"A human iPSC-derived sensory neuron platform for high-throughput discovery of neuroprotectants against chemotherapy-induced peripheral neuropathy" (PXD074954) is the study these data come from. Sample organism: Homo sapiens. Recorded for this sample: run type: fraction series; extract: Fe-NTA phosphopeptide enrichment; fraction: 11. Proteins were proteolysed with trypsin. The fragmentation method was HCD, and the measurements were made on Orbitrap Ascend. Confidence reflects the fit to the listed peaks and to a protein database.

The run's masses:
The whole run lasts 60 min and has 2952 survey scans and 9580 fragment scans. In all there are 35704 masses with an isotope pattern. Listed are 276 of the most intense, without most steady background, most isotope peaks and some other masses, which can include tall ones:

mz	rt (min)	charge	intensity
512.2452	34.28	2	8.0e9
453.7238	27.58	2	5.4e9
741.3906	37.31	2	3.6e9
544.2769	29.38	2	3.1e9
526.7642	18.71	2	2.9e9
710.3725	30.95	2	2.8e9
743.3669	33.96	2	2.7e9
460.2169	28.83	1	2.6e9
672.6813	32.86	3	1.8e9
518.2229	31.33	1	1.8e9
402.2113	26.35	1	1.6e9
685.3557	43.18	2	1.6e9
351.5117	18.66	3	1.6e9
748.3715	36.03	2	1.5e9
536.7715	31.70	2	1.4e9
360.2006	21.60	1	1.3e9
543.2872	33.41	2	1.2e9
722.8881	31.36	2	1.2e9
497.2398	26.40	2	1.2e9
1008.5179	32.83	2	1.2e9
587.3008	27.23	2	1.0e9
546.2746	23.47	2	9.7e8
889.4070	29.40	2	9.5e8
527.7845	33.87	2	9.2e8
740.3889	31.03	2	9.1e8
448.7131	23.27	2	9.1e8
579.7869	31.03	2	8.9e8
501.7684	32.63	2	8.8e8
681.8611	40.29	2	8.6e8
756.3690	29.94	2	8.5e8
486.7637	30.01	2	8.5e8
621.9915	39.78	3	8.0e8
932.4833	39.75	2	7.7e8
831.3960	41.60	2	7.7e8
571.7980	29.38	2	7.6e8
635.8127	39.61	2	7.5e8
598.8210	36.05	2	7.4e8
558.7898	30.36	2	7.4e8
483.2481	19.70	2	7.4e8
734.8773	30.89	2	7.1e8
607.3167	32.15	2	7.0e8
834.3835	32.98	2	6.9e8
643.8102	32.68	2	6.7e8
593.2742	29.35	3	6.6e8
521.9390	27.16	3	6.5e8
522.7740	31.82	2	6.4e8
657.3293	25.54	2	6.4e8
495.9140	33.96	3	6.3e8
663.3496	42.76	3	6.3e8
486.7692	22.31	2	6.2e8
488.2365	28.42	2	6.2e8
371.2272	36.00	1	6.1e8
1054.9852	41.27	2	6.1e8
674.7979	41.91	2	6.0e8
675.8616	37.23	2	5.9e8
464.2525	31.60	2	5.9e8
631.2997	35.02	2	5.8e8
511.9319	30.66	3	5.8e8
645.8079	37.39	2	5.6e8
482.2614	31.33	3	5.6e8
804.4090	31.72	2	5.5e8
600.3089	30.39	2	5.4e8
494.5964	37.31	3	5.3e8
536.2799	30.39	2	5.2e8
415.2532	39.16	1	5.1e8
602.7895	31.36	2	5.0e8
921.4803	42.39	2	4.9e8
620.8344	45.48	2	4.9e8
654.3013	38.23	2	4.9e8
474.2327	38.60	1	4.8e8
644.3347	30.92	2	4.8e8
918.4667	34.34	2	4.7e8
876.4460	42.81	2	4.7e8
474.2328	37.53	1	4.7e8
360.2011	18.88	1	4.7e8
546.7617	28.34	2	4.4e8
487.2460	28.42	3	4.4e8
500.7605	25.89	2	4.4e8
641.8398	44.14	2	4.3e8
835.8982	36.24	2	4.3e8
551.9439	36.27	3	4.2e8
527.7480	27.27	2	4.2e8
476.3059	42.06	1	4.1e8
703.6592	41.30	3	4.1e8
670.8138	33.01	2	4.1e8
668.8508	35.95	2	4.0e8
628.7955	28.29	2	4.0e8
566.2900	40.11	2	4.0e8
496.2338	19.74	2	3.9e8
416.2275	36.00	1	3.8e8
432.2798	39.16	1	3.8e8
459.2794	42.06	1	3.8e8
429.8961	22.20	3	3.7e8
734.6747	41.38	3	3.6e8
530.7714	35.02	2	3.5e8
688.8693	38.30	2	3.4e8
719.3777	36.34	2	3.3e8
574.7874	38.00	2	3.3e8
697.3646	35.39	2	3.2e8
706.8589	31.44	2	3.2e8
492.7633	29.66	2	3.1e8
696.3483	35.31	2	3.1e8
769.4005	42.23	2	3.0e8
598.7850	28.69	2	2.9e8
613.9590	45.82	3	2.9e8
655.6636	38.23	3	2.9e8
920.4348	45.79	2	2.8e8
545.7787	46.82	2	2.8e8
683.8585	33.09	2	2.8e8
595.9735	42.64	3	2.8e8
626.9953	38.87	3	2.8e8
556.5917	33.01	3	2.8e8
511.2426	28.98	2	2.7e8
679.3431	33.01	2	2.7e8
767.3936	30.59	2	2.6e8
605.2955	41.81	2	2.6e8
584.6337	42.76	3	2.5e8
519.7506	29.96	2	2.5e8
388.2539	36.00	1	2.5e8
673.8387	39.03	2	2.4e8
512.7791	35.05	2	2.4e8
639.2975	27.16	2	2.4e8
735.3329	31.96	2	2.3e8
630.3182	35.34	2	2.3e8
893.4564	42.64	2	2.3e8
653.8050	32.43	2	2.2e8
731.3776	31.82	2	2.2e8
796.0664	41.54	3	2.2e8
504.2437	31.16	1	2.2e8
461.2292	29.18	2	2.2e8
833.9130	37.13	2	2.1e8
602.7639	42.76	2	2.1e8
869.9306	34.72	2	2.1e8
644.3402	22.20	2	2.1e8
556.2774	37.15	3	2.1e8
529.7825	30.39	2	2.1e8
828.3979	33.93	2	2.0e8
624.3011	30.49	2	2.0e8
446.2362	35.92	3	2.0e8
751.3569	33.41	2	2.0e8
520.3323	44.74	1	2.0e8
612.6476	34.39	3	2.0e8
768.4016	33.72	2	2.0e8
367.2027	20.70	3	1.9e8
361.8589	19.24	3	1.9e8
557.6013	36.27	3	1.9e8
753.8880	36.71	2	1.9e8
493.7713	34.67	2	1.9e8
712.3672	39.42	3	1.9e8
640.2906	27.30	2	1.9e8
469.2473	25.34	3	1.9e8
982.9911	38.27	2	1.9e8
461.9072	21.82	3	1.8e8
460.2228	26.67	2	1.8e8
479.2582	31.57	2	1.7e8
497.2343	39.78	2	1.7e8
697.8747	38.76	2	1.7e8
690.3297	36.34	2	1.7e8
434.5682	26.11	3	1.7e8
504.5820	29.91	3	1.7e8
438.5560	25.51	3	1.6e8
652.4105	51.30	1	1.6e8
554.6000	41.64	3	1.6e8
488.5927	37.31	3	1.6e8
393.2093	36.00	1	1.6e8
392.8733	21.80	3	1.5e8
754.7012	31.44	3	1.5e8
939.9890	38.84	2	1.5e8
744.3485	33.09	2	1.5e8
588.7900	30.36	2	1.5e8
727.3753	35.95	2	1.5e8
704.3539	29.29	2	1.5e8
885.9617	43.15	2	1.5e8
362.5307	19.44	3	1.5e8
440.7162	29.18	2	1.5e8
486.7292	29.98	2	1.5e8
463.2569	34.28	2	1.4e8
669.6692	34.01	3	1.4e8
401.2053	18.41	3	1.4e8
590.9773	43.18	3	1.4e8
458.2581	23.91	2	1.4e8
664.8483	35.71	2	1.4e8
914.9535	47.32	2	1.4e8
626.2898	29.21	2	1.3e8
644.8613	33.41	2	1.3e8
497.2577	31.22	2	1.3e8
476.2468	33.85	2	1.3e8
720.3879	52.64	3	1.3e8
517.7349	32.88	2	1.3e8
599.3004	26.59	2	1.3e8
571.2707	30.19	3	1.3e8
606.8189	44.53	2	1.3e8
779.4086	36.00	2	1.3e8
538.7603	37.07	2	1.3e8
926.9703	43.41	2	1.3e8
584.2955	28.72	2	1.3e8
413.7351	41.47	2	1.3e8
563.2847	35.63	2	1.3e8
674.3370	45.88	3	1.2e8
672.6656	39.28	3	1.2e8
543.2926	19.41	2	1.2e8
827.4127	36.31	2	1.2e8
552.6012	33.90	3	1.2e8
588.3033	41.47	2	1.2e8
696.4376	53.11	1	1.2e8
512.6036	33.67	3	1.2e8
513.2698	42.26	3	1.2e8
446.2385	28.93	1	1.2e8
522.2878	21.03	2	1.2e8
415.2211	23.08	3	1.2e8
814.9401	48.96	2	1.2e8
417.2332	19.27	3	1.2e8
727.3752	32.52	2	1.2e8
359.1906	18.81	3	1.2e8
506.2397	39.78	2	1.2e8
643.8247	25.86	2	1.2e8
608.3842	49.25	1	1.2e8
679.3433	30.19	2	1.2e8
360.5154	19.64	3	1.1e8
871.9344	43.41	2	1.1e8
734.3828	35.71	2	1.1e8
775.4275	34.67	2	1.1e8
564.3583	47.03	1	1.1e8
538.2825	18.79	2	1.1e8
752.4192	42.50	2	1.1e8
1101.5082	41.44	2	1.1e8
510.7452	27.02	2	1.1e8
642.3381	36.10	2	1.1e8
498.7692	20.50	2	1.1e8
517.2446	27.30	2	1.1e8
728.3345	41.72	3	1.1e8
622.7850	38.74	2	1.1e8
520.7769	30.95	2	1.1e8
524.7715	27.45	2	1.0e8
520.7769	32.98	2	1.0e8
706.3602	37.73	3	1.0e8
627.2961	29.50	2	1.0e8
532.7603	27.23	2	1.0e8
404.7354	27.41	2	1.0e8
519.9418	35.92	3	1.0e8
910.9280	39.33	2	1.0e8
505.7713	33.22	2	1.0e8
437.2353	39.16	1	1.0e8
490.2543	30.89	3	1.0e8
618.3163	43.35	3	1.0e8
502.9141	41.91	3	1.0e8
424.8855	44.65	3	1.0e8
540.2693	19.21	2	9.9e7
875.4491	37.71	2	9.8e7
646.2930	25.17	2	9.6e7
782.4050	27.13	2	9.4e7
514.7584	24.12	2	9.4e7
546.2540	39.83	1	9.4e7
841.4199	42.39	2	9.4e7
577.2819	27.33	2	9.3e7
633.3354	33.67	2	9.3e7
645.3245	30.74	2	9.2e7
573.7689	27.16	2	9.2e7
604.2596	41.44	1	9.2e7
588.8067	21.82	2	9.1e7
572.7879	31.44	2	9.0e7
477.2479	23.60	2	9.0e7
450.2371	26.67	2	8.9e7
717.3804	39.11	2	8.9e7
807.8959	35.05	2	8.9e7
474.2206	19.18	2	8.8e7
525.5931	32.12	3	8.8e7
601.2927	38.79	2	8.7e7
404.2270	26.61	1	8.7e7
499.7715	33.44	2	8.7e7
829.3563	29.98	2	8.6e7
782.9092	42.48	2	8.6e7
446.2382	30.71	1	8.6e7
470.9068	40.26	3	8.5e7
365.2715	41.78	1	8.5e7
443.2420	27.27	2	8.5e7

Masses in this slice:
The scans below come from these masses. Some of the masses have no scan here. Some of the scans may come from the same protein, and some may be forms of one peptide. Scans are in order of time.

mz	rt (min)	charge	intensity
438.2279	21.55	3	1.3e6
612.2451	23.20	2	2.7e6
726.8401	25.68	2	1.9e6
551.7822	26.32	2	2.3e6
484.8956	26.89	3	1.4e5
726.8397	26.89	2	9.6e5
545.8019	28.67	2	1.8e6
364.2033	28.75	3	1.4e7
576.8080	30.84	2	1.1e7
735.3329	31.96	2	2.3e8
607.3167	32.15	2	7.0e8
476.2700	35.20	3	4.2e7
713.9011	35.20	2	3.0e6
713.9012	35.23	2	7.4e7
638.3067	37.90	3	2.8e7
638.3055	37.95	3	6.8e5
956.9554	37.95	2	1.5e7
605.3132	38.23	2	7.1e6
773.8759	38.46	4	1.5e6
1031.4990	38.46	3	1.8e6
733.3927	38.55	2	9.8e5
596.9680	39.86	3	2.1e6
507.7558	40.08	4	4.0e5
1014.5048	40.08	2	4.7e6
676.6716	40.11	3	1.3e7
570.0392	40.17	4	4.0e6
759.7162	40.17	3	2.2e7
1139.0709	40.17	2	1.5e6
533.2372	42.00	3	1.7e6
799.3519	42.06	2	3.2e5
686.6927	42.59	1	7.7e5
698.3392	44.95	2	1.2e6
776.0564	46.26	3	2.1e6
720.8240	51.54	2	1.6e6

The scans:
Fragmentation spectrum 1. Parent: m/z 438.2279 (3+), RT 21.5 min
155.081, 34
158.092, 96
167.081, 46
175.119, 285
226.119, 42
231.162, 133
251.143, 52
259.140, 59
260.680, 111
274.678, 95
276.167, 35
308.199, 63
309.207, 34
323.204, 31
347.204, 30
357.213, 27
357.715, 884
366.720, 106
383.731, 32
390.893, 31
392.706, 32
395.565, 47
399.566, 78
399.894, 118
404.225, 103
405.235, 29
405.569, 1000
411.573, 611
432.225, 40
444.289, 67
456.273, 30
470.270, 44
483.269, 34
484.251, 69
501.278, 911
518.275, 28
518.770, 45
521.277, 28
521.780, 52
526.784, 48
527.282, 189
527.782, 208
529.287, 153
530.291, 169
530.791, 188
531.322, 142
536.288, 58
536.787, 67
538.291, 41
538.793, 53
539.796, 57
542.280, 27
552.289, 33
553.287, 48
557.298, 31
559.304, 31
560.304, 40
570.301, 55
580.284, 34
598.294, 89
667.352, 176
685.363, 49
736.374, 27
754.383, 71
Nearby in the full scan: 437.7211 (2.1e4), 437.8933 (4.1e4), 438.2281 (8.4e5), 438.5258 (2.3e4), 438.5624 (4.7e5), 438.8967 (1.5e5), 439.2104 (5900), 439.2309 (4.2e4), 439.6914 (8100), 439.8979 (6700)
Likeliest peptide: [TMTpro]-RSPS[Phospho]PGATR
Posterior probability: 99%
Protein: Striated muscle preferentially expressed protein kinase (SPEG, Q15772)
Interpreted peaks: 175.119 (y1), 276.167 (y2), 347.204 (y3), 404.225 (y4), 501.278 (y5), 251.143 (y5 2+), 231.162 (b1 2+), 274.678 (b2 2+), 323.204 (b3 2+), 158.092 (y1-NH3), 259.140 (y2-NH3), 483.269 (y5-H2O), 484.251 (y5-NH3), 570.301 (y6-H3PO4), 667.352 (y7-H3PO4), 754.383 (y8-H3PO4), 531.322 (b2-NH3), 357.715 (b4-H3PO4 2+), 470.270 (b7-H3PO4 2+), 405.569 (precursor-H3PO4 3+), 432.225 (precursor-H2O 3+), 155.081 (internal PG), 226.119 (internal PGA)

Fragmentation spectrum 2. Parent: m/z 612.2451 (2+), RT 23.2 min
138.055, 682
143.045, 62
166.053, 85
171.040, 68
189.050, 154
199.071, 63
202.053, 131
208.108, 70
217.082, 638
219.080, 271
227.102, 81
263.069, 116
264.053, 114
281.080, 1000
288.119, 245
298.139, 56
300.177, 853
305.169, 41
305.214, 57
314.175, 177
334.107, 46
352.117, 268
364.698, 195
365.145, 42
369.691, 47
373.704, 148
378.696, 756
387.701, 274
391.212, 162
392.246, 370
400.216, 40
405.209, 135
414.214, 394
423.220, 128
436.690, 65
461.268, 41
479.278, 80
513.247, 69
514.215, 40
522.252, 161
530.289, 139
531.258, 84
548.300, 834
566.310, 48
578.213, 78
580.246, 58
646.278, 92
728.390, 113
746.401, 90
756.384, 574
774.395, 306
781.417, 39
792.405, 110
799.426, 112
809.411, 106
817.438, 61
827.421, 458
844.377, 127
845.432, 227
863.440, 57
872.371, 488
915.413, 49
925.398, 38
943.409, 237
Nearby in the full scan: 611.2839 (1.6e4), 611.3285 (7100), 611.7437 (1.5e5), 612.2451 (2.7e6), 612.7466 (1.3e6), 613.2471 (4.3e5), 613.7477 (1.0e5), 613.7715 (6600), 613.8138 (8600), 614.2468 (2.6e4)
Likeliest peptide: [TMTpro]-SSS[Phospho]PEAM[Oxidation]D
Posterior probability: 98%
Protein: Zinc finger protein 580 (ZNF580, Q9UK33)
Interpreted peaks: 281.080 (y2), 352.117 (y3), 578.213 (y5), 392.246 (b1), 479.278 (b2), 646.278 (b3), 872.371 (b5), 943.409 (b6), 217.082 (y2-CH4SO), 263.069 (y2-H2O), 288.119 (y3-CH4SO), 334.107 (y3-H2O), 514.215 (y5-CH4SO), 461.268 (b2-H2O), 548.300 (b3-H3PO4), 774.395 (b5-H3PO4), 845.432 (b6-H3PO4), 925.398 (b6-H2O), 844.377 (a5), 915.413 (a6), 580.246 (precursor-CH4SO 2+), 298.139 (internal PEA), 305.214 (tag ion)

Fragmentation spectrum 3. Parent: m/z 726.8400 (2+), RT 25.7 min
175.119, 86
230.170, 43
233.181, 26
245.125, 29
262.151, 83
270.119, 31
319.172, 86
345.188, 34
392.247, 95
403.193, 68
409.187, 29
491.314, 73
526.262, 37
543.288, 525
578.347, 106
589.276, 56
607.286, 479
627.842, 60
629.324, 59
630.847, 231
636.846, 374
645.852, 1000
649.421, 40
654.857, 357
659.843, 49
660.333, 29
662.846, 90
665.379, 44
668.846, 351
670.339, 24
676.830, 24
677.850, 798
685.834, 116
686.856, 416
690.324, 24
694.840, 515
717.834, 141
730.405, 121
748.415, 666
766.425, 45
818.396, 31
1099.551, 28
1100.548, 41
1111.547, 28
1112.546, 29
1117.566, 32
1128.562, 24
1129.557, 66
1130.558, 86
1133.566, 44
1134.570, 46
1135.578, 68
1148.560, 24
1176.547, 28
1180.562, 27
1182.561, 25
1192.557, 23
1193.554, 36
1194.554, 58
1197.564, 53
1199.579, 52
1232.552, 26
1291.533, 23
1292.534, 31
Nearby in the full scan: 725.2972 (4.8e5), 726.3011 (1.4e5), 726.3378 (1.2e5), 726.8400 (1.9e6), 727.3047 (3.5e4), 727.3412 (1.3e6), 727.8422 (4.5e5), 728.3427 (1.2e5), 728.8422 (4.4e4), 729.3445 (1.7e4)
Likeliest peptide: [TMTpro]-SVSST[Phospho]PTM[Oxidation]SR
Posterior probability: 95%
Protein: TATA element modulatory factor (TMF1, P82094)
Interpreted peaks: 175.119 (y1), 262.151 (y2), 409.187 (y3), 607.286 (y5), 392.247 (b1), 491.314 (b2), 578.347 (b3), 665.379 (b4), 245.125 (y2-NH3), 345.188 (y3-CH4SO), 543.288 (y5-CH4SO), 589.276 (y5-H2O), 690.324 (y6-H3PO4), 748.415 (b5-H3PO4), 677.850 (precursor-H3PO4 2+), 694.840 (precursor-CH4SO 2+), 717.834 (precursor-H2O 2+)

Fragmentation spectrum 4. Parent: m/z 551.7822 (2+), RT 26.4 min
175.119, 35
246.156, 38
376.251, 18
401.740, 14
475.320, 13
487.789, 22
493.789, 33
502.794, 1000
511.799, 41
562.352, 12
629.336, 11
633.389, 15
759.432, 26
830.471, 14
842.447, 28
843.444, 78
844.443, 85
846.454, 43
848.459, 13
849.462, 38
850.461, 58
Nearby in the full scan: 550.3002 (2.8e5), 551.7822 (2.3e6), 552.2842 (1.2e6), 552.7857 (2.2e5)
Likeliest peptide: [TMTpro]-AVSAGS[Phospho]AR
Posterior probability: 99%
Protein: Vitamin K-dependent gamma-carboxylase (GGCX, P38435)
Interpreted peaks: 175.119 (y1), 246.156 (y2), 376.251 (b1), 475.320 (b2), 562.352 (b3), 633.389 (b4), 629.336 (y7-H3PO4), 759.432 (b6-H3PO4), 830.471 (b7-H3PO4), 502.794 (precursor-H3PO4 2+)

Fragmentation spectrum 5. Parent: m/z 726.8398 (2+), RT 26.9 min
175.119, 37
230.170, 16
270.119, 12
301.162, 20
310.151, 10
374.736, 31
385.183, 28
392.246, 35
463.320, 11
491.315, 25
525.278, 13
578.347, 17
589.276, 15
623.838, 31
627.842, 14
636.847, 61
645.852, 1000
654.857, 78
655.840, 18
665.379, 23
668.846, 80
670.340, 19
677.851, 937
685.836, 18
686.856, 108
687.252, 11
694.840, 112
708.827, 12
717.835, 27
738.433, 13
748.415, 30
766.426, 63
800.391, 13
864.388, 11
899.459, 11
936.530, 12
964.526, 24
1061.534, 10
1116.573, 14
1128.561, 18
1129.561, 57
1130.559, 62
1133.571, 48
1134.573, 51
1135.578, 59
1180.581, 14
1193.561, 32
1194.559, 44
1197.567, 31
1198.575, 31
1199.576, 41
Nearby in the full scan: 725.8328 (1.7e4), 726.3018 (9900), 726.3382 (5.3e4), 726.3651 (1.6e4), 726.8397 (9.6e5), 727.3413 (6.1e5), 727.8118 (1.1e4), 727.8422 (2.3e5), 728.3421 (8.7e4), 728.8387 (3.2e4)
Same precursor as scan 3. A modification may sit on another residue here, which would move the fragments between the two sites. The peaks in common include scan 3's b1, b2, b3, b4 and y1.
Likeliest peptide: [TMTpro]-SVSSTPTM[Oxidation]S[Phospho]R
Posterior probability: 85%
Protein: TATA element modulatory factor (TMF1, P82094)
Interpreted peaks: 175.119 (y1), 687.252 (y5), 392.246 (b1), 491.315 (b2), 578.347 (b3), 665.379 (b4), 766.426 (b5), 964.526 (b7), 589.276 (y5-H3PO4), 864.388 (y8-H3PO4), 748.415 (b5-H2O), 1180.581 (b9-H3PO4), 463.320 (a2), 738.433 (a5), 936.530 (a7), 677.851 (precursor-H3PO4 2+), 694.840 (precursor-CH4SO 2+), 717.835 (precursor-H2O 2+)

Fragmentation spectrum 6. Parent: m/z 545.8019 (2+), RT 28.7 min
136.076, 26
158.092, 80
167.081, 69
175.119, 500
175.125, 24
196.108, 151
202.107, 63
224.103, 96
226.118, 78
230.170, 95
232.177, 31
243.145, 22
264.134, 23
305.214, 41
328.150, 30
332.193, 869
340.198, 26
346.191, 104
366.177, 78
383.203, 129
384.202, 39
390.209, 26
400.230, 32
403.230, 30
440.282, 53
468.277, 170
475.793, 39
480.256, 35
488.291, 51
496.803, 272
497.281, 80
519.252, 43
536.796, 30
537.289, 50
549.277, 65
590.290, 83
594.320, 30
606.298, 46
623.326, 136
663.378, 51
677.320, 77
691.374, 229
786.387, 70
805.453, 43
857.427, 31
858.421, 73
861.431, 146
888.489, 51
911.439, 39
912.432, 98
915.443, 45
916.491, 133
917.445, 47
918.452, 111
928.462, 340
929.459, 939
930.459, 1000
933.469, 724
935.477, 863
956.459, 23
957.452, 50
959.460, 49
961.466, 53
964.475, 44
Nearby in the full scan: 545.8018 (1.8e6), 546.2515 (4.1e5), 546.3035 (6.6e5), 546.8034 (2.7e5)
Likeliest peptide: [TMTpro]-YGS[Dehydrated]PPQR
Posterior probability: 90%
Protein: Protein CASC3 (CASC3, O15234)
Interpreted peaks: 175.119 (y1), 400.230 (y3), 497.281 (y4), 623.326 (y6), 468.277 (b1), 594.320 (b3), 691.374 (b4), 916.491 (b6), 158.092 (y1-NH3), 383.203 (y3-NH3), 480.256 (y4-NH3), 549.277 (y5-NH3), 606.298 (y6-NH3), 440.282 (a1), 663.378 (a4), 888.489 (a6), 536.796 (precursor-H2O 2+), 537.289 (precursor-NH3 2+), 136.076 (Y immonium), 305.214 (tag ion)

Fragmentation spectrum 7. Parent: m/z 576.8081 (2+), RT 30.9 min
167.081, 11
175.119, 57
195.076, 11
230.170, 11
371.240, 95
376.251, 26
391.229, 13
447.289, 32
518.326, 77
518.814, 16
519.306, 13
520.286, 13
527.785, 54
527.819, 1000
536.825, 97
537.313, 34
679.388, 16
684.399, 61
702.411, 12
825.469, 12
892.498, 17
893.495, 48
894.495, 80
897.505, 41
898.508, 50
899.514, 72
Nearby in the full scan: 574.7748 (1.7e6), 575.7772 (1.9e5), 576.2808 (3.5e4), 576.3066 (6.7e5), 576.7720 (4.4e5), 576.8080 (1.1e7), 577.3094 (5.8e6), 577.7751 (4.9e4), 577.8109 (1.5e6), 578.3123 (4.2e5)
Likeliest peptide: [TMTpro]-AAAPS[Phospho]PVR
Posterior probability: 99%
Protein: Paralemmin-1 (PALM, O75781)
Interpreted peaks: 175.119 (y1), 371.240 (y3), 376.251 (b1), 447.289 (b2), 518.326 (b3), 537.313 (y5-H3PO4), 679.388 (y7-H3PO4), 684.399 (b5-H3PO4), 527.819 (precursor-H3PO4 2+)

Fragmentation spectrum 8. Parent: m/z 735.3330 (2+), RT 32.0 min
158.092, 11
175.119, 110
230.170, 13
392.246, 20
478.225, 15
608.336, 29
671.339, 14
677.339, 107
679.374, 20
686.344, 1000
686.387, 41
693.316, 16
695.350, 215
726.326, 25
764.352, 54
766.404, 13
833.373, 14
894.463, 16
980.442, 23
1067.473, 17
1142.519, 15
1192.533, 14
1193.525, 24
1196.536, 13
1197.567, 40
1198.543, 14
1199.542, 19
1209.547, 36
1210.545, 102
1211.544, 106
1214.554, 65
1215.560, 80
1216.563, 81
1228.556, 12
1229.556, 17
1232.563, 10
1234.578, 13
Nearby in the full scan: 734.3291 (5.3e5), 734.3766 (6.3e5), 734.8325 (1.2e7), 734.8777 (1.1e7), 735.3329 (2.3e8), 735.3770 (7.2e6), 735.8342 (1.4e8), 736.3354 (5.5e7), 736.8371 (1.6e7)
Likeliest peptide: [TMTpro]-SFS[Phospho]ASQSTDR
Posterior probability: 98%
Protein: Zinc finger and BTB domain-containing protein 21 (ZBTB21, Q9ULJ3)
Interpreted peaks: 175.119 (y1), 478.225 (y4), 693.316 (y6), 764.352 (y7), 392.246 (b1), 158.092 (y1-NH3), 833.373 (y8-H3PO4), 980.442 (y9-H3PO4), 608.336 (b3-H3PO4), 679.374 (b4-H3PO4), 766.404 (b5-H3PO4), 894.463 (b6-H3PO4), 1197.567 (b9-H3PO4), 686.344 (precursor-H3PO4 2+), 726.326 (precursor-H2O 2+)

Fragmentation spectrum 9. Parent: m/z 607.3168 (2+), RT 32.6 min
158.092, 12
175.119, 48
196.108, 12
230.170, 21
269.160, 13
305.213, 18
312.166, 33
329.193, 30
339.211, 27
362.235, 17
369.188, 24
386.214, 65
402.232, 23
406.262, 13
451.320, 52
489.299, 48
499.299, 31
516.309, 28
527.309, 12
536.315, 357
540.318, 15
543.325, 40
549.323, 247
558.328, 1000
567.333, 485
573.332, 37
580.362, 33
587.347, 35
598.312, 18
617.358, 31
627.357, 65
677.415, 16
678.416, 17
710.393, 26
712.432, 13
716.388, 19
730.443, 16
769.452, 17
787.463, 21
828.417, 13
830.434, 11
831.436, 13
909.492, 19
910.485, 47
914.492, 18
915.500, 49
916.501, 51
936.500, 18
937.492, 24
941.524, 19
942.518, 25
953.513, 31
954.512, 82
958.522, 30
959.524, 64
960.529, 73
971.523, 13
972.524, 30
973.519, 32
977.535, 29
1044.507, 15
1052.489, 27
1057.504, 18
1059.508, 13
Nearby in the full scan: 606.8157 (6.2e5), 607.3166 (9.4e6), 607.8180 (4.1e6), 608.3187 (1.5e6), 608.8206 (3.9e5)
Likeliest peptide: [TMTpro]-TT[Phospho]QLGPGR
Posterior probability: 98%
Protein: SKI family transcriptional corepressor 1 (SKOR1, P84550) (or a close relative)
Interpreted peaks: 175.119 (y1), 329.193 (y3), 386.214 (y4), 499.299 (y5), 627.357 (y6), 406.262 (b1), 828.417 (b4), 158.092 (y1-NH3), 312.166 (y3-NH3), 369.188 (y4-NH3), 710.393 (y7-H3PO4), 489.299 (b2-H3PO4), 617.358 (b3-H3PO4), 730.443 (b4-H3PO4), 787.463 (b5-H3PO4), 558.328 (precursor-H3PO4 2+), 598.312 (precursor-H2O 2+), 305.213 (tag ion)

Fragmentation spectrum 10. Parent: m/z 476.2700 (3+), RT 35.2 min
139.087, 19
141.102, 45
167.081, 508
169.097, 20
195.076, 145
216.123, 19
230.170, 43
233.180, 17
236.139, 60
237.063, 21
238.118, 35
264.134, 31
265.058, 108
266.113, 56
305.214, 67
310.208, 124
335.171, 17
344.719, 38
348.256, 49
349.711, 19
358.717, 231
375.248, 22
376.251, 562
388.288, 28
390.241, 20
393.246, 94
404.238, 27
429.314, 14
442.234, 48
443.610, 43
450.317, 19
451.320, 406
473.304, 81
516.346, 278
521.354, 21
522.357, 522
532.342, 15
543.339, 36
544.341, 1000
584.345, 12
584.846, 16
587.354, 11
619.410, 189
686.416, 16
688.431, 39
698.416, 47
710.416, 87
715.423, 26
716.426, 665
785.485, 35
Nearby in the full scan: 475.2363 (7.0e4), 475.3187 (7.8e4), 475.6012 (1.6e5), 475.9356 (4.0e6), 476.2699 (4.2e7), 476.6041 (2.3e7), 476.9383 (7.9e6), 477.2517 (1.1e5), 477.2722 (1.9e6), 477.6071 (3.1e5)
Likeliest peptide: [TMTpro]-APAPS[Phospho]PAK[TMTpro]
Posterior probability: 99%
Protein: Paralemmin-1 (PALM, O75781)
Interpreted peaks: 451.320 (y1), 522.357 (y2), 619.410 (y3), 310.208 (y3 2+), 442.234 (y5 2+), 376.251 (b1), 473.304 (b2), 544.341 (b3), 688.431 (y4-H3PO4), 344.719 (y4-H3PO4 2+), 785.485 (y5-H3PO4), 393.246 (y5-H3PO4 2+), 710.416 (b5-H3PO4), 348.256 (a1), 516.346 (a3), 443.610 (precursor-H3PO4 3+), 141.102 (internal PA-CO), 169.097 (internal PA), 237.063 (internal PS[Phospho]-CO), 265.058 (internal PS[Phospho]), 305.214 (tag ion)

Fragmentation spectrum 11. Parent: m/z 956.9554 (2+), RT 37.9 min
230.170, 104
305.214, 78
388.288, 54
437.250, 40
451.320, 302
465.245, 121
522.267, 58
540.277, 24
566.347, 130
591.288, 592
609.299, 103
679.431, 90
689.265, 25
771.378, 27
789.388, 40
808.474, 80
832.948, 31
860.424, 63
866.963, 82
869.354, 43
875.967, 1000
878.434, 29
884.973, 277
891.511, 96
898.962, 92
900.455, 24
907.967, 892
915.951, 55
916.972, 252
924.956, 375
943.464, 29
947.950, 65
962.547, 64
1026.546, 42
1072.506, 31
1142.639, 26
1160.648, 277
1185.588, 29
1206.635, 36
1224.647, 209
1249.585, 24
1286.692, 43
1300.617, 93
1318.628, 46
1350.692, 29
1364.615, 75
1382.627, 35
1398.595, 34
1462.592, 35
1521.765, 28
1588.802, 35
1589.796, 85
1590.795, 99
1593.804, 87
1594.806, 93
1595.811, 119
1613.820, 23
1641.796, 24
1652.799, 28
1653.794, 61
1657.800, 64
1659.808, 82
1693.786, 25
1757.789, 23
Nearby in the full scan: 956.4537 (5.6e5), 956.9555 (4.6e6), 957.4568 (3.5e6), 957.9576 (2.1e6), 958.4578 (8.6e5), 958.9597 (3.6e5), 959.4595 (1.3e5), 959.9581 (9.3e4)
Likeliest peptide: [TMTpro]-C[Carbamidomethyl]GS[Phospho]PTAM[Oxidation]EIDK[TMTpro]
Posterior probability: 99%
Protein: Inositol-trisphosphate 3-kinase B (ITPKB, P27987)
Interpreted peaks: 451.320 (y1), 566.347 (y2), 679.431 (y3), 808.474 (y4), 1026.546 (y6), 1224.647 (y8), 465.245 (b1), 522.267 (b2), 689.265 (b3), 1462.592 (b10), 891.511 (y5-CH4SO), 962.547 (y6-CH4SO), 1160.648 (y8-CH4SO), 1206.635 (y8-H2O), 1350.692 (y10-H3PO4), 591.288 (b3-H3PO4), 789.388 (b5-H3PO4), 869.354 (b5-H2O), 860.424 (b6-H3PO4), 1249.585 (b9-H3PO4), 1364.615 (b10-H3PO4), 1398.595 (b10-CH4SO), 437.250 (a1), 907.967 (precursor-H3PO4 2+), 924.956 (precursor-CH4SO 2+), 947.950 (precursor-H2O 2+), 305.214 (tag ion)

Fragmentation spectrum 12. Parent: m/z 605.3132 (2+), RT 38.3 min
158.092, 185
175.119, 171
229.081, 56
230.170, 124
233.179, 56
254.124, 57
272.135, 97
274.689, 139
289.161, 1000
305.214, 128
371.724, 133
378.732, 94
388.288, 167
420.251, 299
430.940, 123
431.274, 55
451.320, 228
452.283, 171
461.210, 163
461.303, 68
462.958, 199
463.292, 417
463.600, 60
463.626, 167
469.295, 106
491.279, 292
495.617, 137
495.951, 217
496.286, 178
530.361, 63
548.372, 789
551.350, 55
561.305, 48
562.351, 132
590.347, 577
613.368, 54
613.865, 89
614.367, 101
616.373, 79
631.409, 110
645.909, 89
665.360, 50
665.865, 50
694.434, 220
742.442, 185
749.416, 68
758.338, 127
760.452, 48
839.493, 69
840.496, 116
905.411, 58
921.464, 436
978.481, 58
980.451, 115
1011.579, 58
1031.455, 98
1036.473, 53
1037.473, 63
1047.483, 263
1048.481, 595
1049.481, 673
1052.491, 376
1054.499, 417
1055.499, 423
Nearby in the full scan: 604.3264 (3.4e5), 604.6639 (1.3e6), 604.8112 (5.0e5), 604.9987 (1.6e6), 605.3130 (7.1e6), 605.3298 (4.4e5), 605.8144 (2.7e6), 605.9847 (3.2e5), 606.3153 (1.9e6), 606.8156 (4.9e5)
Likeliest peptide: [TMTpro]-FVS[Dehydrated]EGDGGR
Posterior probability: 85%
Protein: Programmed cell death protein 4 (PDCD4, Q53EL6)
Interpreted peaks: 175.119 (y1), 289.161 (y3), 461.210 (y5), 758.338 (y8), 452.283 (b1), 551.350 (b2), 749.416 (b4), 921.464 (b6), 978.481 (b7), 158.092 (y1-NH3), 272.135 (y3-NH3), 305.214 (tag ion)

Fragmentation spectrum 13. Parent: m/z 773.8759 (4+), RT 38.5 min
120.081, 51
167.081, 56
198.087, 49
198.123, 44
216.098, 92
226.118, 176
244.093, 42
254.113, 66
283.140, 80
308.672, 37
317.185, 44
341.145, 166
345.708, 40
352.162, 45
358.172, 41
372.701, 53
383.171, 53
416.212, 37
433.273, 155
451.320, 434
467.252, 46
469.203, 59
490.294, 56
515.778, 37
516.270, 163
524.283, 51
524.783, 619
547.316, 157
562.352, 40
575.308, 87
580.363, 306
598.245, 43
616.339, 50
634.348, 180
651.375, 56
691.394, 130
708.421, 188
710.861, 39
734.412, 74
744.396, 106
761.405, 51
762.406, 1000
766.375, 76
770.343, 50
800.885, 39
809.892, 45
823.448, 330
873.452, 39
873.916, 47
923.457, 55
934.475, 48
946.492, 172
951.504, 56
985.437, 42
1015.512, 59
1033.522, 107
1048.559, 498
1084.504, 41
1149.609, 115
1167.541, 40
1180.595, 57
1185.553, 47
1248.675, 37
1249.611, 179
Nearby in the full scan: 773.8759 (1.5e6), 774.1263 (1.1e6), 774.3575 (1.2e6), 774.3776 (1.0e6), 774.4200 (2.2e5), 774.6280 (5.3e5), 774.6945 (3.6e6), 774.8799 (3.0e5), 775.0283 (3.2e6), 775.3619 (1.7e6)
Likeliest peptide: [TMTpro]-QGGSQPSSFS[Phospho]PGQSQVTPQDQEK[TMTpro]
Posterior probability: 98%
Protein: Cleavage stimulation factor subunit 2 tau variant (CSTF2T, Q9H0L4)
Interpreted peaks: 451.320 (y1), 580.363 (y2), 708.421 (y3), 823.448 (y4), 951.504 (y5), 1048.559 (y6), 524.783 (y6 2+), 1149.609 (y7), 575.308 (y7 2+), 1248.675 (y8), 873.452 (y13 2+), 433.273 (b1), 490.294 (b2), 547.316 (b3), 634.348 (b4), 762.406 (b5), 946.492 (b7), 1033.522 (b8), 1180.595 (b9), 562.352 (y2-H2O), 691.394 (y3-NH3), 345.708 (y3-H2O 2+), 934.475 (y5-NH3), 467.252 (y5-H2O 2+), 515.778 (y6-H2O 2+), 516.270 (y6-NH3 2+), 616.339 (b4-H2O), 744.396 (b5-H2O), 1015.512 (b8-H2O), 1249.611 (b10-H3PO4), 734.412 (a5), 198.087 (internal SQ-H2O), 198.123 (internal QP-CO), 216.098 (internal SQ), 226.118 (internal QP), 244.093 (internal QD), 283.140 (internal PGQ), 341.145 (internal PQD), 416.212 (internal SQVT), 469.203 (internal PQDQ), 598.245 (internal PQDQE), 120.081 (F immonium)

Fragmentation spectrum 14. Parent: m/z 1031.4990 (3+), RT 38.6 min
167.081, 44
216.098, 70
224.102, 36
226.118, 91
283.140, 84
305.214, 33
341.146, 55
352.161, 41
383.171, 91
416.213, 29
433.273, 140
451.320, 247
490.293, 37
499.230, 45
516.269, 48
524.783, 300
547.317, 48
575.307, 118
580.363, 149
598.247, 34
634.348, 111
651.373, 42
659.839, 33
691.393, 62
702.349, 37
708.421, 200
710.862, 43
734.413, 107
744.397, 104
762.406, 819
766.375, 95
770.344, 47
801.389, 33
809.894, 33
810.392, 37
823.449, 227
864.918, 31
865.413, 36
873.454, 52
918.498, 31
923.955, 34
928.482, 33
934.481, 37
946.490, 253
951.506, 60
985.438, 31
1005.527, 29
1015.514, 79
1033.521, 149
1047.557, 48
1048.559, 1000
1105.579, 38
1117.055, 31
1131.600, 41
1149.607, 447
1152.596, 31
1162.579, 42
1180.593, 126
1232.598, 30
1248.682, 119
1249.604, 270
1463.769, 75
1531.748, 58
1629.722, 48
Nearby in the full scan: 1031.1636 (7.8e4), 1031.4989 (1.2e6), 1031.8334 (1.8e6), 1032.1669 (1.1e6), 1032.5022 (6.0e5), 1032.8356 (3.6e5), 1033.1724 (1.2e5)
Same neutral mass as scan 13, at another charge and at about the same time. Shared peaks include scan 13's y4, y5, y6, y6 2+, y7, y7 2+, y8 and y13 2+.
Likeliest peptide: [TMTpro]-QGGSQPSSFS[Phospho]PGQSQVTPQDQEK[TMTpro]
Posterior probability: 99%
Protein: Cleavage stimulation factor subunit 2 tau variant (CSTF2T, Q9H0L4)
Interpreted peaks: 451.320 (y1), 580.363 (y2), 708.421 (y3), 823.449 (y4), 951.506 (y5), 1048.559 (y6), 524.783 (y6 2+), 1149.607 (y7), 575.307 (y7 2+), 1248.682 (y8), 1463.769 (y10), 873.454 (y13 2+), 433.273 (b1), 490.293 (b2), 547.317 (b3), 634.348 (b4), 762.406 (b5), 946.490 (b7), 1033.521 (b8), 1180.593 (b9), 1629.722 (b13), 691.393 (y3-NH3), 934.481 (y5-NH3), 516.269 (y6-NH3 2+), 1131.600 (y7-H2O), 1117.055 (y18-H3PO4 2+), 744.397 (b5-H2O), 928.482 (b7-H2O), 1015.514 (b8-H2O), 1162.579 (b9-H2O), 1249.604 (b10-H3PO4), 1531.748 (b13-H3PO4), 734.413 (a5), 918.498 (a7), 1005.527 (a8), 1152.596 (a9), 216.098 (internal SQ), 226.118 (internal QP), 283.140 (internal PGQ), 341.146 (internal PQD), 416.213 (internal SQVT), 598.247 (internal PQDQE), 305.214 (tag ion)

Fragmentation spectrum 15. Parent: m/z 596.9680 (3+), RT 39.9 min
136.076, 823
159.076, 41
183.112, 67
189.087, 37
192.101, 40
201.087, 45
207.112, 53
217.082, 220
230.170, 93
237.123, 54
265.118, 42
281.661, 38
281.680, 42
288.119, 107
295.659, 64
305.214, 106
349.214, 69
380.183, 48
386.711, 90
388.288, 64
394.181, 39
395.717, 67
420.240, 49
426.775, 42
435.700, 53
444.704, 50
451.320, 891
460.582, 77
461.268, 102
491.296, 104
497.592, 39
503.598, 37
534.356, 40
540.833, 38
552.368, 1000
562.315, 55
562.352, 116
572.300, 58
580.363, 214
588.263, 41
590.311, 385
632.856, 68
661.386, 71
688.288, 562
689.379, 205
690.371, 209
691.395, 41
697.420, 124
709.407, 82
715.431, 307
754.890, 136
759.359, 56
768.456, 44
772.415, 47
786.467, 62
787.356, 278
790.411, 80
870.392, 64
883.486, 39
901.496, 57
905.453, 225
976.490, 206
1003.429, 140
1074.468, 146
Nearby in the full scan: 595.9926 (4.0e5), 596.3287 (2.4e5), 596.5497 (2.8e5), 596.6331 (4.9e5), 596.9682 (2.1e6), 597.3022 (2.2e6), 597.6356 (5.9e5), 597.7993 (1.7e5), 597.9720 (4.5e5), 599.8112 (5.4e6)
Likeliest peptide: [TMTpro]-S[Phospho]SEVTDAYTK[TMTpro]
Posterior probability: 65%
Runners-up: [TMTpro]-SS[Phospho]EVTDAYTK[TMTpro], 35%
The site of the modification is ambiguous.
Protein: Ankyrin repeat domain-containing protein 12 (ANKRD12, Q6UB98)
Interpreted peaks (top candidate): 451.320 (y1), 552.368 (y2), 715.431 (y3), 786.467 (y4), 901.496 (y5), 688.288 (b3), 787.356 (b4), 1003.429 (b6), 1074.468 (b7), 534.356 (y2-H2O), 697.420 (y3-H2O), 349.214 (y3-H2O 2+), 768.456 (y4-H2O), 883.486 (y5-H2O), 461.268 (b2-H3PO4), 590.311 (b3-H3PO4), 689.379 (b4-H3PO4), 870.392 (b5-H2O), 905.453 (b6-H3PO4), 976.490 (b7-H3PO4), 759.359 (a4), 189.087 (internal SE-CO), 217.082 (internal SE), 237.123 (internal YT-CO), 265.118 (internal YT), 288.119 (internal TDA), 136.076 (Y immonium), 305.214 (tag ion)

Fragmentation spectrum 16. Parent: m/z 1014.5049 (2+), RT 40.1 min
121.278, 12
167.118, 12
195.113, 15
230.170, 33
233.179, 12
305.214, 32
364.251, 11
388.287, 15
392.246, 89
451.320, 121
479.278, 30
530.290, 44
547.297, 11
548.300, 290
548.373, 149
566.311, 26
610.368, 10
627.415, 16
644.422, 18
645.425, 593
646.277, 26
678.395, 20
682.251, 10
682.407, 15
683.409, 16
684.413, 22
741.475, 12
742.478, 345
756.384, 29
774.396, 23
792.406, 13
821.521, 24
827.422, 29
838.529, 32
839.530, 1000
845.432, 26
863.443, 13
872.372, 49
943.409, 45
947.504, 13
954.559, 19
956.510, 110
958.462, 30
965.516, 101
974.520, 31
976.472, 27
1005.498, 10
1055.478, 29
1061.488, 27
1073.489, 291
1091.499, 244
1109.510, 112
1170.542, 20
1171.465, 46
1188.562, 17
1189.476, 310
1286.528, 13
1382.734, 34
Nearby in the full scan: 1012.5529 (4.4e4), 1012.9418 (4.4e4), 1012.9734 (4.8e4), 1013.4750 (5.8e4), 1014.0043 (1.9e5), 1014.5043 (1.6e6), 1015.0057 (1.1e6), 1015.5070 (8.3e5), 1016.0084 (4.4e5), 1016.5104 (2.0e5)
Compared with scan 2, the neutral mass is about 804.52 Da heavier. The peaks in common include that scan's b1, b2, b3, b5 and b6. Moved by the same mass: scan 2's y5 to 1382.734 (y10 here).
Likeliest peptide: [TMTpro]-SSS[Phospho]PEAMDPPPPK[TMTpro]
Posterior probability: 98%
Protein: Zinc finger protein 580 (ZNF580, Q9UK33)
Interpreted peaks: 451.320 (y1), 548.373 (y2), 645.425 (y3), 742.478 (y4), 839.530 (y5), 954.559 (y6), 1382.734 (y10), 392.246 (b1), 479.278 (b2), 646.277 (b3), 872.372 (b5), 943.409 (b6), 1189.476 (b8), 1286.528 (b9), 627.415 (y3-H2O), 548.300 (b3-H3PO4), 774.396 (b5-H3PO4), 845.432 (b6-H3PO4), 976.472 (b7-H3PO4), 1091.499 (b8-H3PO4), 1171.465 (b8-H2O), 1188.562 (b9-H3PO4), 364.251 (a1), 965.516 (precursor-H3PO4 2+), 1005.498 (precursor-H2O 2+), 167.118 (internal PP-CO), 195.113 (internal PP), 305.214 (tag ion)

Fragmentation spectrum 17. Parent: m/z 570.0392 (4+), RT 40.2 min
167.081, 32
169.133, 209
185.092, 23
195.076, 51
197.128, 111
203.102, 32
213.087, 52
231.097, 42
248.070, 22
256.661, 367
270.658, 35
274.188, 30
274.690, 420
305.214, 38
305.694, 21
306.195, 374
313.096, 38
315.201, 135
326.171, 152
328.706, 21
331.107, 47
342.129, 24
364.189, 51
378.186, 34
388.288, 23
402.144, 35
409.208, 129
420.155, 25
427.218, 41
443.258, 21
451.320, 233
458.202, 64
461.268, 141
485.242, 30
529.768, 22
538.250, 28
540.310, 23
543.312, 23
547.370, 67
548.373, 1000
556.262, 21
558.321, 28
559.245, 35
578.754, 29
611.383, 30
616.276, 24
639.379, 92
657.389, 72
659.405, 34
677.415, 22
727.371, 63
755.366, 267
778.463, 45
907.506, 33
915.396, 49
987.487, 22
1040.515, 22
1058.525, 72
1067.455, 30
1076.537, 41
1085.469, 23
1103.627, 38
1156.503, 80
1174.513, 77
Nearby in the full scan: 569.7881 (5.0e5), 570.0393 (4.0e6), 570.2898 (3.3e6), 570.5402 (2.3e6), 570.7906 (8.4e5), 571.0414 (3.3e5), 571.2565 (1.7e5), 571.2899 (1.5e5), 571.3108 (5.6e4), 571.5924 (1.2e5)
Likeliest peptide: [TMTpro]-SS[Phospho]PVC[Carbamidomethyl]STAPVETEPK[TMTpro]
Posterior probability: 85%
Runners-up: [TMTpro]-S[Phospho]SPVC[Carbamidomethyl]STAPVETEPK[TMTpro], 15%
The site of the modification is ambiguous.
Protein: Autophagy-related protein 2 homolog B (ATG2B, Q96BY7)
Interpreted peaks (top candidate): 451.320 (y1), 548.373 (y2), 274.690 (y2 2+), 677.415 (y3), 778.463 (y4), 907.506 (y5), 1103.627 (y7), 559.245 (b2), 755.366 (b4), 915.396 (b5), 1174.513 (b8), 659.405 (y3-H2O), 543.312 (y7-H2O 2+), 461.268 (b2-H3PO4), 558.321 (b3-H3PO4), 657.389 (b4-H3PO4), 1085.469 (b7-H2O), 1076.537 (b8-H3PO4), 1156.503 (b8-H2O), 727.371 (a4), 169.133 (internal PV-CO), 197.128 (internal PV), 203.102 (internal ET-CO), 213.087 (internal ET-H2O), 231.097 (internal ET), 248.070 (internal C[Carbamidomethyl]S), 326.171 (internal PVE), 420.155 (internal C[Carbamidomethyl]STA), 427.218 (internal PVET), 556.262 (internal PVETE), 616.276 (internal PVC[Carbamidomethyl]STA), 305.214 (tag ion)

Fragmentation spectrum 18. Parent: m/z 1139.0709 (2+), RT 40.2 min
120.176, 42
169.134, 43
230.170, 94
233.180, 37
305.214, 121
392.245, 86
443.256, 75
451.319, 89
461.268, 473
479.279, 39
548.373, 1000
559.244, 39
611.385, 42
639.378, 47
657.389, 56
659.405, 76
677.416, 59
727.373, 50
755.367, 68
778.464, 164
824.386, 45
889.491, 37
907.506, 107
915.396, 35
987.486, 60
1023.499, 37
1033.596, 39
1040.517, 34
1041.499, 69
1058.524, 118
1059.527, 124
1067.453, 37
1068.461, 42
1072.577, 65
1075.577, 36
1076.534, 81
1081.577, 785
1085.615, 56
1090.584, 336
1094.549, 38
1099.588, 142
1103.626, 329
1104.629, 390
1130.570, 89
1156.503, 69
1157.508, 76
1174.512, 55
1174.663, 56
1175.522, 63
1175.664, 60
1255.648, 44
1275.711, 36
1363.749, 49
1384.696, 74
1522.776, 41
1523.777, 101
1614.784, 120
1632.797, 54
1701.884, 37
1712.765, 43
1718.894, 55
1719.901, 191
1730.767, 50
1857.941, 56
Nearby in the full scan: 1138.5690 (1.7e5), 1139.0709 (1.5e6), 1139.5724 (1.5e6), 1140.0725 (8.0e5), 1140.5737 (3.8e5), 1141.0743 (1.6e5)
The same neutral mass as scan 17, in a different charge state and at about the same time. The peaks in common include scan 17's b5, b8, y1, y2, y3, y4, y5 and y7.
Likeliest peptide: [TMTpro]-SS[Phospho]PVC[Carbamidomethyl]STAPVETEPK[TMTpro]
Posterior probability: 99%
Protein: Autophagy-related protein 2 homolog B (ATG2B, Q96BY7)
Interpreted peaks: 451.319 (y1), 548.373 (y2), 677.416 (y3), 778.464 (y4), 907.506 (y5), 1103.626 (y7), 1174.663 (y8), 1275.711 (y9), 1522.776 (y11), 1718.894 (y13), 392.245 (b1), 559.244 (b2), 755.367 (b4), 915.396 (b5), 1174.512 (b8), 659.405 (y3-H2O), 889.491 (y5-H2O), 1085.615 (y7-H2O), 461.268 (b2-H3PO4), 657.389 (b4-H3PO4), 1076.534 (b8-H3PO4), 1156.503 (b8-H2O), 727.373 (a4), 305.214 (tag ion), 1104.629 (y7 isotope), 1157.508 (b8-H2O isotope), 1175.522 (b8 isotope), 1175.664 (y8 isotope)

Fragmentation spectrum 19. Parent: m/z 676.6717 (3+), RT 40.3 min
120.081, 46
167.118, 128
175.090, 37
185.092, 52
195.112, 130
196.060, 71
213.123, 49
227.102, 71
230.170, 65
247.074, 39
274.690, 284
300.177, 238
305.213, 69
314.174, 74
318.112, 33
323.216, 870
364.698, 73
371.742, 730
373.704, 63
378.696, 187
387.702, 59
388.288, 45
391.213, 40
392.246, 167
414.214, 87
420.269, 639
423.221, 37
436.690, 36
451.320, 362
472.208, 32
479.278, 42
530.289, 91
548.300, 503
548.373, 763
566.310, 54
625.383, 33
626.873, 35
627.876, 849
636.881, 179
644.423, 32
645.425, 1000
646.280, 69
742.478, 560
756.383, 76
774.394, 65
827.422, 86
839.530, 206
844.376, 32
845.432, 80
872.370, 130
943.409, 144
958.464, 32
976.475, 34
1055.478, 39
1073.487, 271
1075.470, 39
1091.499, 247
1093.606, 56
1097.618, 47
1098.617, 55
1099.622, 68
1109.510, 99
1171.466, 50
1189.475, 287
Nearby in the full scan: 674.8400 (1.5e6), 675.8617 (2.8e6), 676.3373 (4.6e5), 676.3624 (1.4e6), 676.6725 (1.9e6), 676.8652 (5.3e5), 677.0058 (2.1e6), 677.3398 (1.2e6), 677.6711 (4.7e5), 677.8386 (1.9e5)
Same neutral mass as scan 16, in a different charge state and at about the same time. Shared peaks include scan 16's b5, b6, b8, y1, y2, y3, y4 and y5.
Likeliest peptide: [TMTpro]-SSS[Phospho]PEAMDPPPPK[TMTpro]
Posterior probability: 98%
Protein: Zinc finger protein 580 (ZNF580, Q9UK33)
Interpreted peaks: 451.320 (y1), 548.373 (y2), 274.690 (y2 2+), 645.425 (y3), 323.216 (y3 2+), 742.478 (y4), 371.742 (y4 2+), 839.530 (y5), 420.269 (y5 2+), 392.246 (b1), 479.278 (b2), 646.280 (b3), 872.370 (b5), 943.409 (b6), 1189.475 (b8), 548.300 (b3-H3PO4), 774.394 (b5-H3PO4), 845.432 (b6-H3PO4), 976.475 (b7-H3PO4), 1091.499 (b8-H3PO4), 1171.466 (b8-H2O), 844.376 (a5), 167.118 (internal PP-CO), 195.112 (internal PP), 227.102 (internal PE), 247.074 (internal MD), 318.112 (internal AMD), 305.213 (tag ion)

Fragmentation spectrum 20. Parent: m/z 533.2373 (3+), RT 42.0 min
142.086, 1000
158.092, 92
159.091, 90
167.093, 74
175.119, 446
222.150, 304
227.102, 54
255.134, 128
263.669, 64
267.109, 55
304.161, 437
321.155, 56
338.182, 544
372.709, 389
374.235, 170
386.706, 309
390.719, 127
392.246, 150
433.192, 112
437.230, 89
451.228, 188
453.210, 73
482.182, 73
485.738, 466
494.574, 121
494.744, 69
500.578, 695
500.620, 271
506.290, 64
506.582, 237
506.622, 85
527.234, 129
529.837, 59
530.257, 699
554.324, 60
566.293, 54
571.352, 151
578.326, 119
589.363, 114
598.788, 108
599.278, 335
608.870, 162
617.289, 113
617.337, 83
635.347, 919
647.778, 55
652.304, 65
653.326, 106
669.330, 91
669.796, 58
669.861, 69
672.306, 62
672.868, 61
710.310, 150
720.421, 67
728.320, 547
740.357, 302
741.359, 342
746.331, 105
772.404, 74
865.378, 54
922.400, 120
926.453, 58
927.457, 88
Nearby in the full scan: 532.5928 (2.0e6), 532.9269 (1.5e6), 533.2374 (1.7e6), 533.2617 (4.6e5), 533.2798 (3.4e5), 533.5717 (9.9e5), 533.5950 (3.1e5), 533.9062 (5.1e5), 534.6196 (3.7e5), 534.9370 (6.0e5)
Likeliest peptide: [TMTpro]-SWGHES[Phospho]PEER
Posterior probability: 99%
Protein: G patch domain-containing protein 8 (GPATCH8, Q9UKJ3)
Interpreted peaks: 175.119 (y1), 304.161 (y2), 530.257 (y4), 482.182 (y7 2+), 392.246 (b1), 578.326 (b2), 635.347 (b3), 772.404 (b4), 386.706 (b4 2+), 451.228 (b5 2+), 647.778 (b8 2+), 158.092 (y1-NH3), 599.278 (y5-H3PO4), 728.320 (y6-H3PO4), 865.378 (y7-H3PO4), 433.192 (y7-H3PO4 2+), 922.400 (y8-H3PO4), 617.337 (b3-H2O), 485.738 (b6-H3PO4 2+), 598.788 (b8-H3PO4 2+), 500.578 (precursor-H3PO4 3+), 527.234 (precursor-H2O 3+), 227.102 (internal PE), 267.109 (internal HE), 159.091 (W immonium)

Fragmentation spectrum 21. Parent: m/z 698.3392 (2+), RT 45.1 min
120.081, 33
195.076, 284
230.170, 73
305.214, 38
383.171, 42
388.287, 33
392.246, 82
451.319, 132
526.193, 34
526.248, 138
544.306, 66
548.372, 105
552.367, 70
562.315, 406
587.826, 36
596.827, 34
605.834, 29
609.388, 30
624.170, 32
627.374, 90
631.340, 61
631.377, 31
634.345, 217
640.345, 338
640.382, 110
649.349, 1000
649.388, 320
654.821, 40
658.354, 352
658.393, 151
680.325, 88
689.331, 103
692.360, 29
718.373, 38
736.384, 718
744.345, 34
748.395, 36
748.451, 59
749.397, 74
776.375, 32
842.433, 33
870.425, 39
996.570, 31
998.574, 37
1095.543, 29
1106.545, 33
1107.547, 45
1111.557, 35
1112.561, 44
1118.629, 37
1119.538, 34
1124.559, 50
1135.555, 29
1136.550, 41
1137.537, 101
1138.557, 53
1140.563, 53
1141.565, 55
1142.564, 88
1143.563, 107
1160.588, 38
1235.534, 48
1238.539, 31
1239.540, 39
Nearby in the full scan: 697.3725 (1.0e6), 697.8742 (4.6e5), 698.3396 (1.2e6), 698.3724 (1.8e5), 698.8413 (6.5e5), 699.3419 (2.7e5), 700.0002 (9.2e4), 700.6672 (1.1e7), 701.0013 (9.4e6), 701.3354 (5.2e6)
Likeliest peptide: unassigned

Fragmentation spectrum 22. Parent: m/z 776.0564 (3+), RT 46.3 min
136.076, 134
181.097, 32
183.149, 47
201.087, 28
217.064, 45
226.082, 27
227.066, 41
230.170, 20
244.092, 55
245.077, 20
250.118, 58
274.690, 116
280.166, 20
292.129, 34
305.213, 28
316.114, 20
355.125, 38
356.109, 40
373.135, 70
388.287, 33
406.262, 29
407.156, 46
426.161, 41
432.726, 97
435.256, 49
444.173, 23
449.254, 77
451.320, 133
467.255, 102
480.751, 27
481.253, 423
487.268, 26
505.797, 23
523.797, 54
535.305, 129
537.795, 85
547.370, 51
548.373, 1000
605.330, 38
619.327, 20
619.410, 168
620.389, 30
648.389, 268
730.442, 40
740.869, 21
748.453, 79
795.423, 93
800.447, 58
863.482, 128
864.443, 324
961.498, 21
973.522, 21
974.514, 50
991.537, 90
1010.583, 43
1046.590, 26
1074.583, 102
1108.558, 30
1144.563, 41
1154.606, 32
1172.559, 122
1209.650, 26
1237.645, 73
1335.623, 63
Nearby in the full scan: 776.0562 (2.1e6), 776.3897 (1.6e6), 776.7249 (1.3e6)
Likeliest peptide: [TMTpro]-TEIM[Oxidation]S[Phospho]PLYQDEAPK[TMTpro]
Posterior probability: 99%
Protein: pre-rRNA 2'-O-ribose RNA methyltransferase FTSJ3 (FTSJ3, Q8IY81)
Interpreted peaks: 451.320 (y1), 548.373 (y2), 274.690 (y2 2+), 619.410 (y3), 748.453 (y4), 863.482 (y5), 991.537 (y6), 1154.606 (y7), 406.262 (b1), 535.305 (b2), 648.389 (b3), 795.423 (b4), 1172.559 (b7), 1335.623 (b8), 730.442 (y4-H2O), 973.522 (y6-H2O), 974.514 (y6-NH3), 487.268 (y6-H2O 2+), 864.443 (b5-H3PO4), 961.498 (b6-H3PO4), 1074.583 (b7-H3PO4), 1108.558 (b7-CH4SO), 1237.645 (b8-H3PO4), 620.389 (a3), 1144.563 (a7), 201.087 (internal EA), 227.066 (internal DE-H2O), 244.092 (internal QD), 245.077 (internal DE), 292.129 (internal YQ), 316.114 (internal DEA), 355.125 (internal QDE-H2O), 373.135 (internal QDE), 407.156 (internal YQD), 444.173 (internal QDEA), 136.076 (Y immonium), 305.213 (tag ion)

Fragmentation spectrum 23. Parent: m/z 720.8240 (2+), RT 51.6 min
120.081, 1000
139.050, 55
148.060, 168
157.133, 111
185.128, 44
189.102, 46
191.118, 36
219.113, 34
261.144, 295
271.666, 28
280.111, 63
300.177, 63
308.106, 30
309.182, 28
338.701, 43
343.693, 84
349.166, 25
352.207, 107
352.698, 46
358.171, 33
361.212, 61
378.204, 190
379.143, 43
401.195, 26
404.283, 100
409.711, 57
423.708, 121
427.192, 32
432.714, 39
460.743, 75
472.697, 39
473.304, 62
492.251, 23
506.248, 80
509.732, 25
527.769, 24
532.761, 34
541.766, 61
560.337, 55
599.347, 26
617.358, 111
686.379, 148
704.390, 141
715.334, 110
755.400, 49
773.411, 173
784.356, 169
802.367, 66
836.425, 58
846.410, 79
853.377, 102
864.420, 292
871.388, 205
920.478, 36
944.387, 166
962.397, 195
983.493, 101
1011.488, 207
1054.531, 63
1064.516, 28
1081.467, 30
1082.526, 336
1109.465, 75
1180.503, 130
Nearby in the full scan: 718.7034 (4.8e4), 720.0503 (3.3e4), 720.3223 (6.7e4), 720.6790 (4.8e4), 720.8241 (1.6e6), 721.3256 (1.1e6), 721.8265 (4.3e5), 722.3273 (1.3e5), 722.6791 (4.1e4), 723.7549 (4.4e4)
Likeliest peptide: [TMTpro]-VS[Phospho]SGSC[Carbamidomethyl]FALE
Posterior probability: 85%
Runners-up: [TMTpro]-VSS[Phospho]GSC[Carbamidomethyl]FALE, 10%
The site of the modification is ambiguous.
Protein: Mitochondrial carrier homolog 1 (MTCH1, Q9NZJ7)
Interpreted peaks (top candidate): 148.060 (y1), 261.144 (y2), 404.283 (b1), 715.334 (b4), 802.367 (b5), 962.397 (b6), 1109.465 (b7), 1180.503 (b8), 473.304 (b2-H3PO4), 560.337 (b3-H3PO4), 617.358 (b4-H3PO4), 704.390 (b5-H3PO4), 784.356 (b5-H2O), 864.420 (b6-H3PO4), 944.387 (b6-H2O), 1011.488 (b7-H3PO4), 1082.526 (b8-H3PO4), 1081.467 (a7), 157.133 (internal AL-CO), 185.128 (internal AL), 191.118 (internal FA-CO), 219.113 (internal FA), 280.111 (internal C[Carbamidomethyl]F-CO), 308.106 (internal C[Carbamidomethyl]F), 379.143 (internal C[Carbamidomethyl]FA), 120.081 (F immonium)

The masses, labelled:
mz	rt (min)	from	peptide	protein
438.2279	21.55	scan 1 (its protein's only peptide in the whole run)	[TMTpro]-RSPS[Phospho]PGATR	SPEG (rests on one peptide)
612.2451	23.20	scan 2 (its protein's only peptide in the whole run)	[TMTpro]-SSS[Phospho]PEAM[Oxidation]D	ZNF580 (rests on one peptide)
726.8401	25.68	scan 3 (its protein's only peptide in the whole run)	[TMTpro]-SVSST[Phospho]PTM[Oxidation]SR	TMF1 (rests on one peptide)
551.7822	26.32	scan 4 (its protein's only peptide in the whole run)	[TMTpro]-AVSAGS[Phospho]AR	GGCX (rests on one peptide)
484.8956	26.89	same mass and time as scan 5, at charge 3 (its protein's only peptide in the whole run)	[TMTpro]-SVSSTPTM[Oxidation]S[Phospho]R	TMF1 (rests on one peptide)
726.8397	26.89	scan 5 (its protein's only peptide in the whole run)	[TMTpro]-SVSSTPTM[Oxidation]S[Phospho]R	TMF1 (rests on one peptide)
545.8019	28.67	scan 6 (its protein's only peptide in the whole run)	[TMTpro]-YGS[Dehydrated]PPQR	CASC3 (rests on one peptide)
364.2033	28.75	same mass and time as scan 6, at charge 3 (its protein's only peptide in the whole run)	[TMTpro]-YGS[Dehydrated]PPQR	CASC3 (rests on one peptide)
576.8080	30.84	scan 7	[TMTpro]-AAAPS[Phospho]PVR	PALM
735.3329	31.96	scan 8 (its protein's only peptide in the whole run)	[TMTpro]-SFS[Phospho]ASQSTDR	ZBTB21 (rests on one peptide)
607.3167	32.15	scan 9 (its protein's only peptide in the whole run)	[TMTpro]-TT[Phospho]QLGPGR	SKOR1 (or a close relative) (rests on one peptide)
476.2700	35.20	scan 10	[TMTpro]-APAPS[Phospho]PAK[TMTpro]	PALM
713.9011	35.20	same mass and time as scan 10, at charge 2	[TMTpro]-APAPS[Phospho]PAK[TMTpro]	PALM
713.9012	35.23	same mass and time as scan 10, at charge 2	[TMTpro]-APAPS[Phospho]PAK[TMTpro]	PALM
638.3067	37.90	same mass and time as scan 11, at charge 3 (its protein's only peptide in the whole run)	[TMTpro]-C[Carbamidomethyl]GS[Phospho]PTAM[Oxidation]EIDK[TMTpro]	ITPKB (rests on one peptide)
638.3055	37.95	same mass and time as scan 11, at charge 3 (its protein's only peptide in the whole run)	[TMTpro]-C[Carbamidomethyl]GS[Phospho]PTAM[Oxidation]EIDK[TMTpro]	ITPKB (rests on one peptide)
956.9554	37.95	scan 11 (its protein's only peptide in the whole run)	[TMTpro]-C[Carbamidomethyl]GS[Phospho]PTAM[Oxidation]EIDK[TMTpro]	ITPKB (rests on one peptide)
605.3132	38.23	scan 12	[TMTpro]-FVS[Dehydrated]EGDGGR	PDCD4
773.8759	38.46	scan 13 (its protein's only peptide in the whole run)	[TMTpro]-QGGSQPSSFS[Phospho]PGQSQVTPQDQEK[TMTpro]	CSTF2T (rests on one peptide)
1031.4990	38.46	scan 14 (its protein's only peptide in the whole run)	[TMTpro]-QGGSQPSSFS[Phospho]PGQSQVTPQDQEK[TMTpro]	CSTF2T (rests on one peptide)
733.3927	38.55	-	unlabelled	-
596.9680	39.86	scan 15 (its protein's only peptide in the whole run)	[TMTpro]-S[Phospho]SEVTDAYTK[TMTpro] (site uncertain)	ANKRD12 (rests on one peptide)
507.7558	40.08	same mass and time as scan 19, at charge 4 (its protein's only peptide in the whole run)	[TMTpro]-SSS[Phospho]PEAMDPPPPK[TMTpro]	ZNF580 (rests on one peptide)
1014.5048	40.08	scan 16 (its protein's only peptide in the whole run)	[TMTpro]-SSS[Phospho]PEAMDPPPPK[TMTpro]	ZNF580 (rests on one peptide)
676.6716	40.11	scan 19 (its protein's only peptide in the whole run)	[TMTpro]-SSS[Phospho]PEAMDPPPPK[TMTpro]	ZNF580 (rests on one peptide)
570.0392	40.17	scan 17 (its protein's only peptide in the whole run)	[TMTpro]-SS[Phospho]PVC[Carbamidomethyl]STAPVETEPK[TMTpro] (site uncertain)	ATG2B (rests on one peptide)
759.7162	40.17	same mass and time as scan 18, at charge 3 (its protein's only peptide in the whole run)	[TMTpro]-SS[Phospho]PVC[Carbamidomethyl]STAPVETEPK[TMTpro]	ATG2B (rests on one peptide)
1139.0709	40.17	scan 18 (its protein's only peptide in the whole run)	[TMTpro]-SS[Phospho]PVC[Carbamidomethyl]STAPVETEPK[TMTpro]	ATG2B (rests on one peptide)
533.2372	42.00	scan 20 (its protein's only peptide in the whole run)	[TMTpro]-SWGHES[Phospho]PEER	GPATCH8 (rests on one peptide)
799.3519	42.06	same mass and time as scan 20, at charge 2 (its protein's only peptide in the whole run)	[TMTpro]-SWGHES[Phospho]PEER	GPATCH8 (rests on one peptide)
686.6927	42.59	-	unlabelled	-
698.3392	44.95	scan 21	unlabelled	-
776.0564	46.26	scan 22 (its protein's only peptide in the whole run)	[TMTpro]-TEIM[Oxidation]S[Phospho]PLYQDEAPK[TMTpro]	FTSJ3 (rests on one peptide)
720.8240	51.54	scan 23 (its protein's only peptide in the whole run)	[TMTpro]-VS[Phospho]SGSC[Carbamidomethyl]FALE (site uncertain)	MTCH1 (rests on one peptide)

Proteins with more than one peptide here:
- Scans 2, 16 and 19: 2 peptides of Zinc finger protein 580 (ZNF580, Q9UK33). These scans cover residues 13-25 of its 172 residues.
- Scans 7 and 10: 2 peptides of Paralemmin-1 (PALM, O75781). These scans cover residues 112-127 of its 387 residues.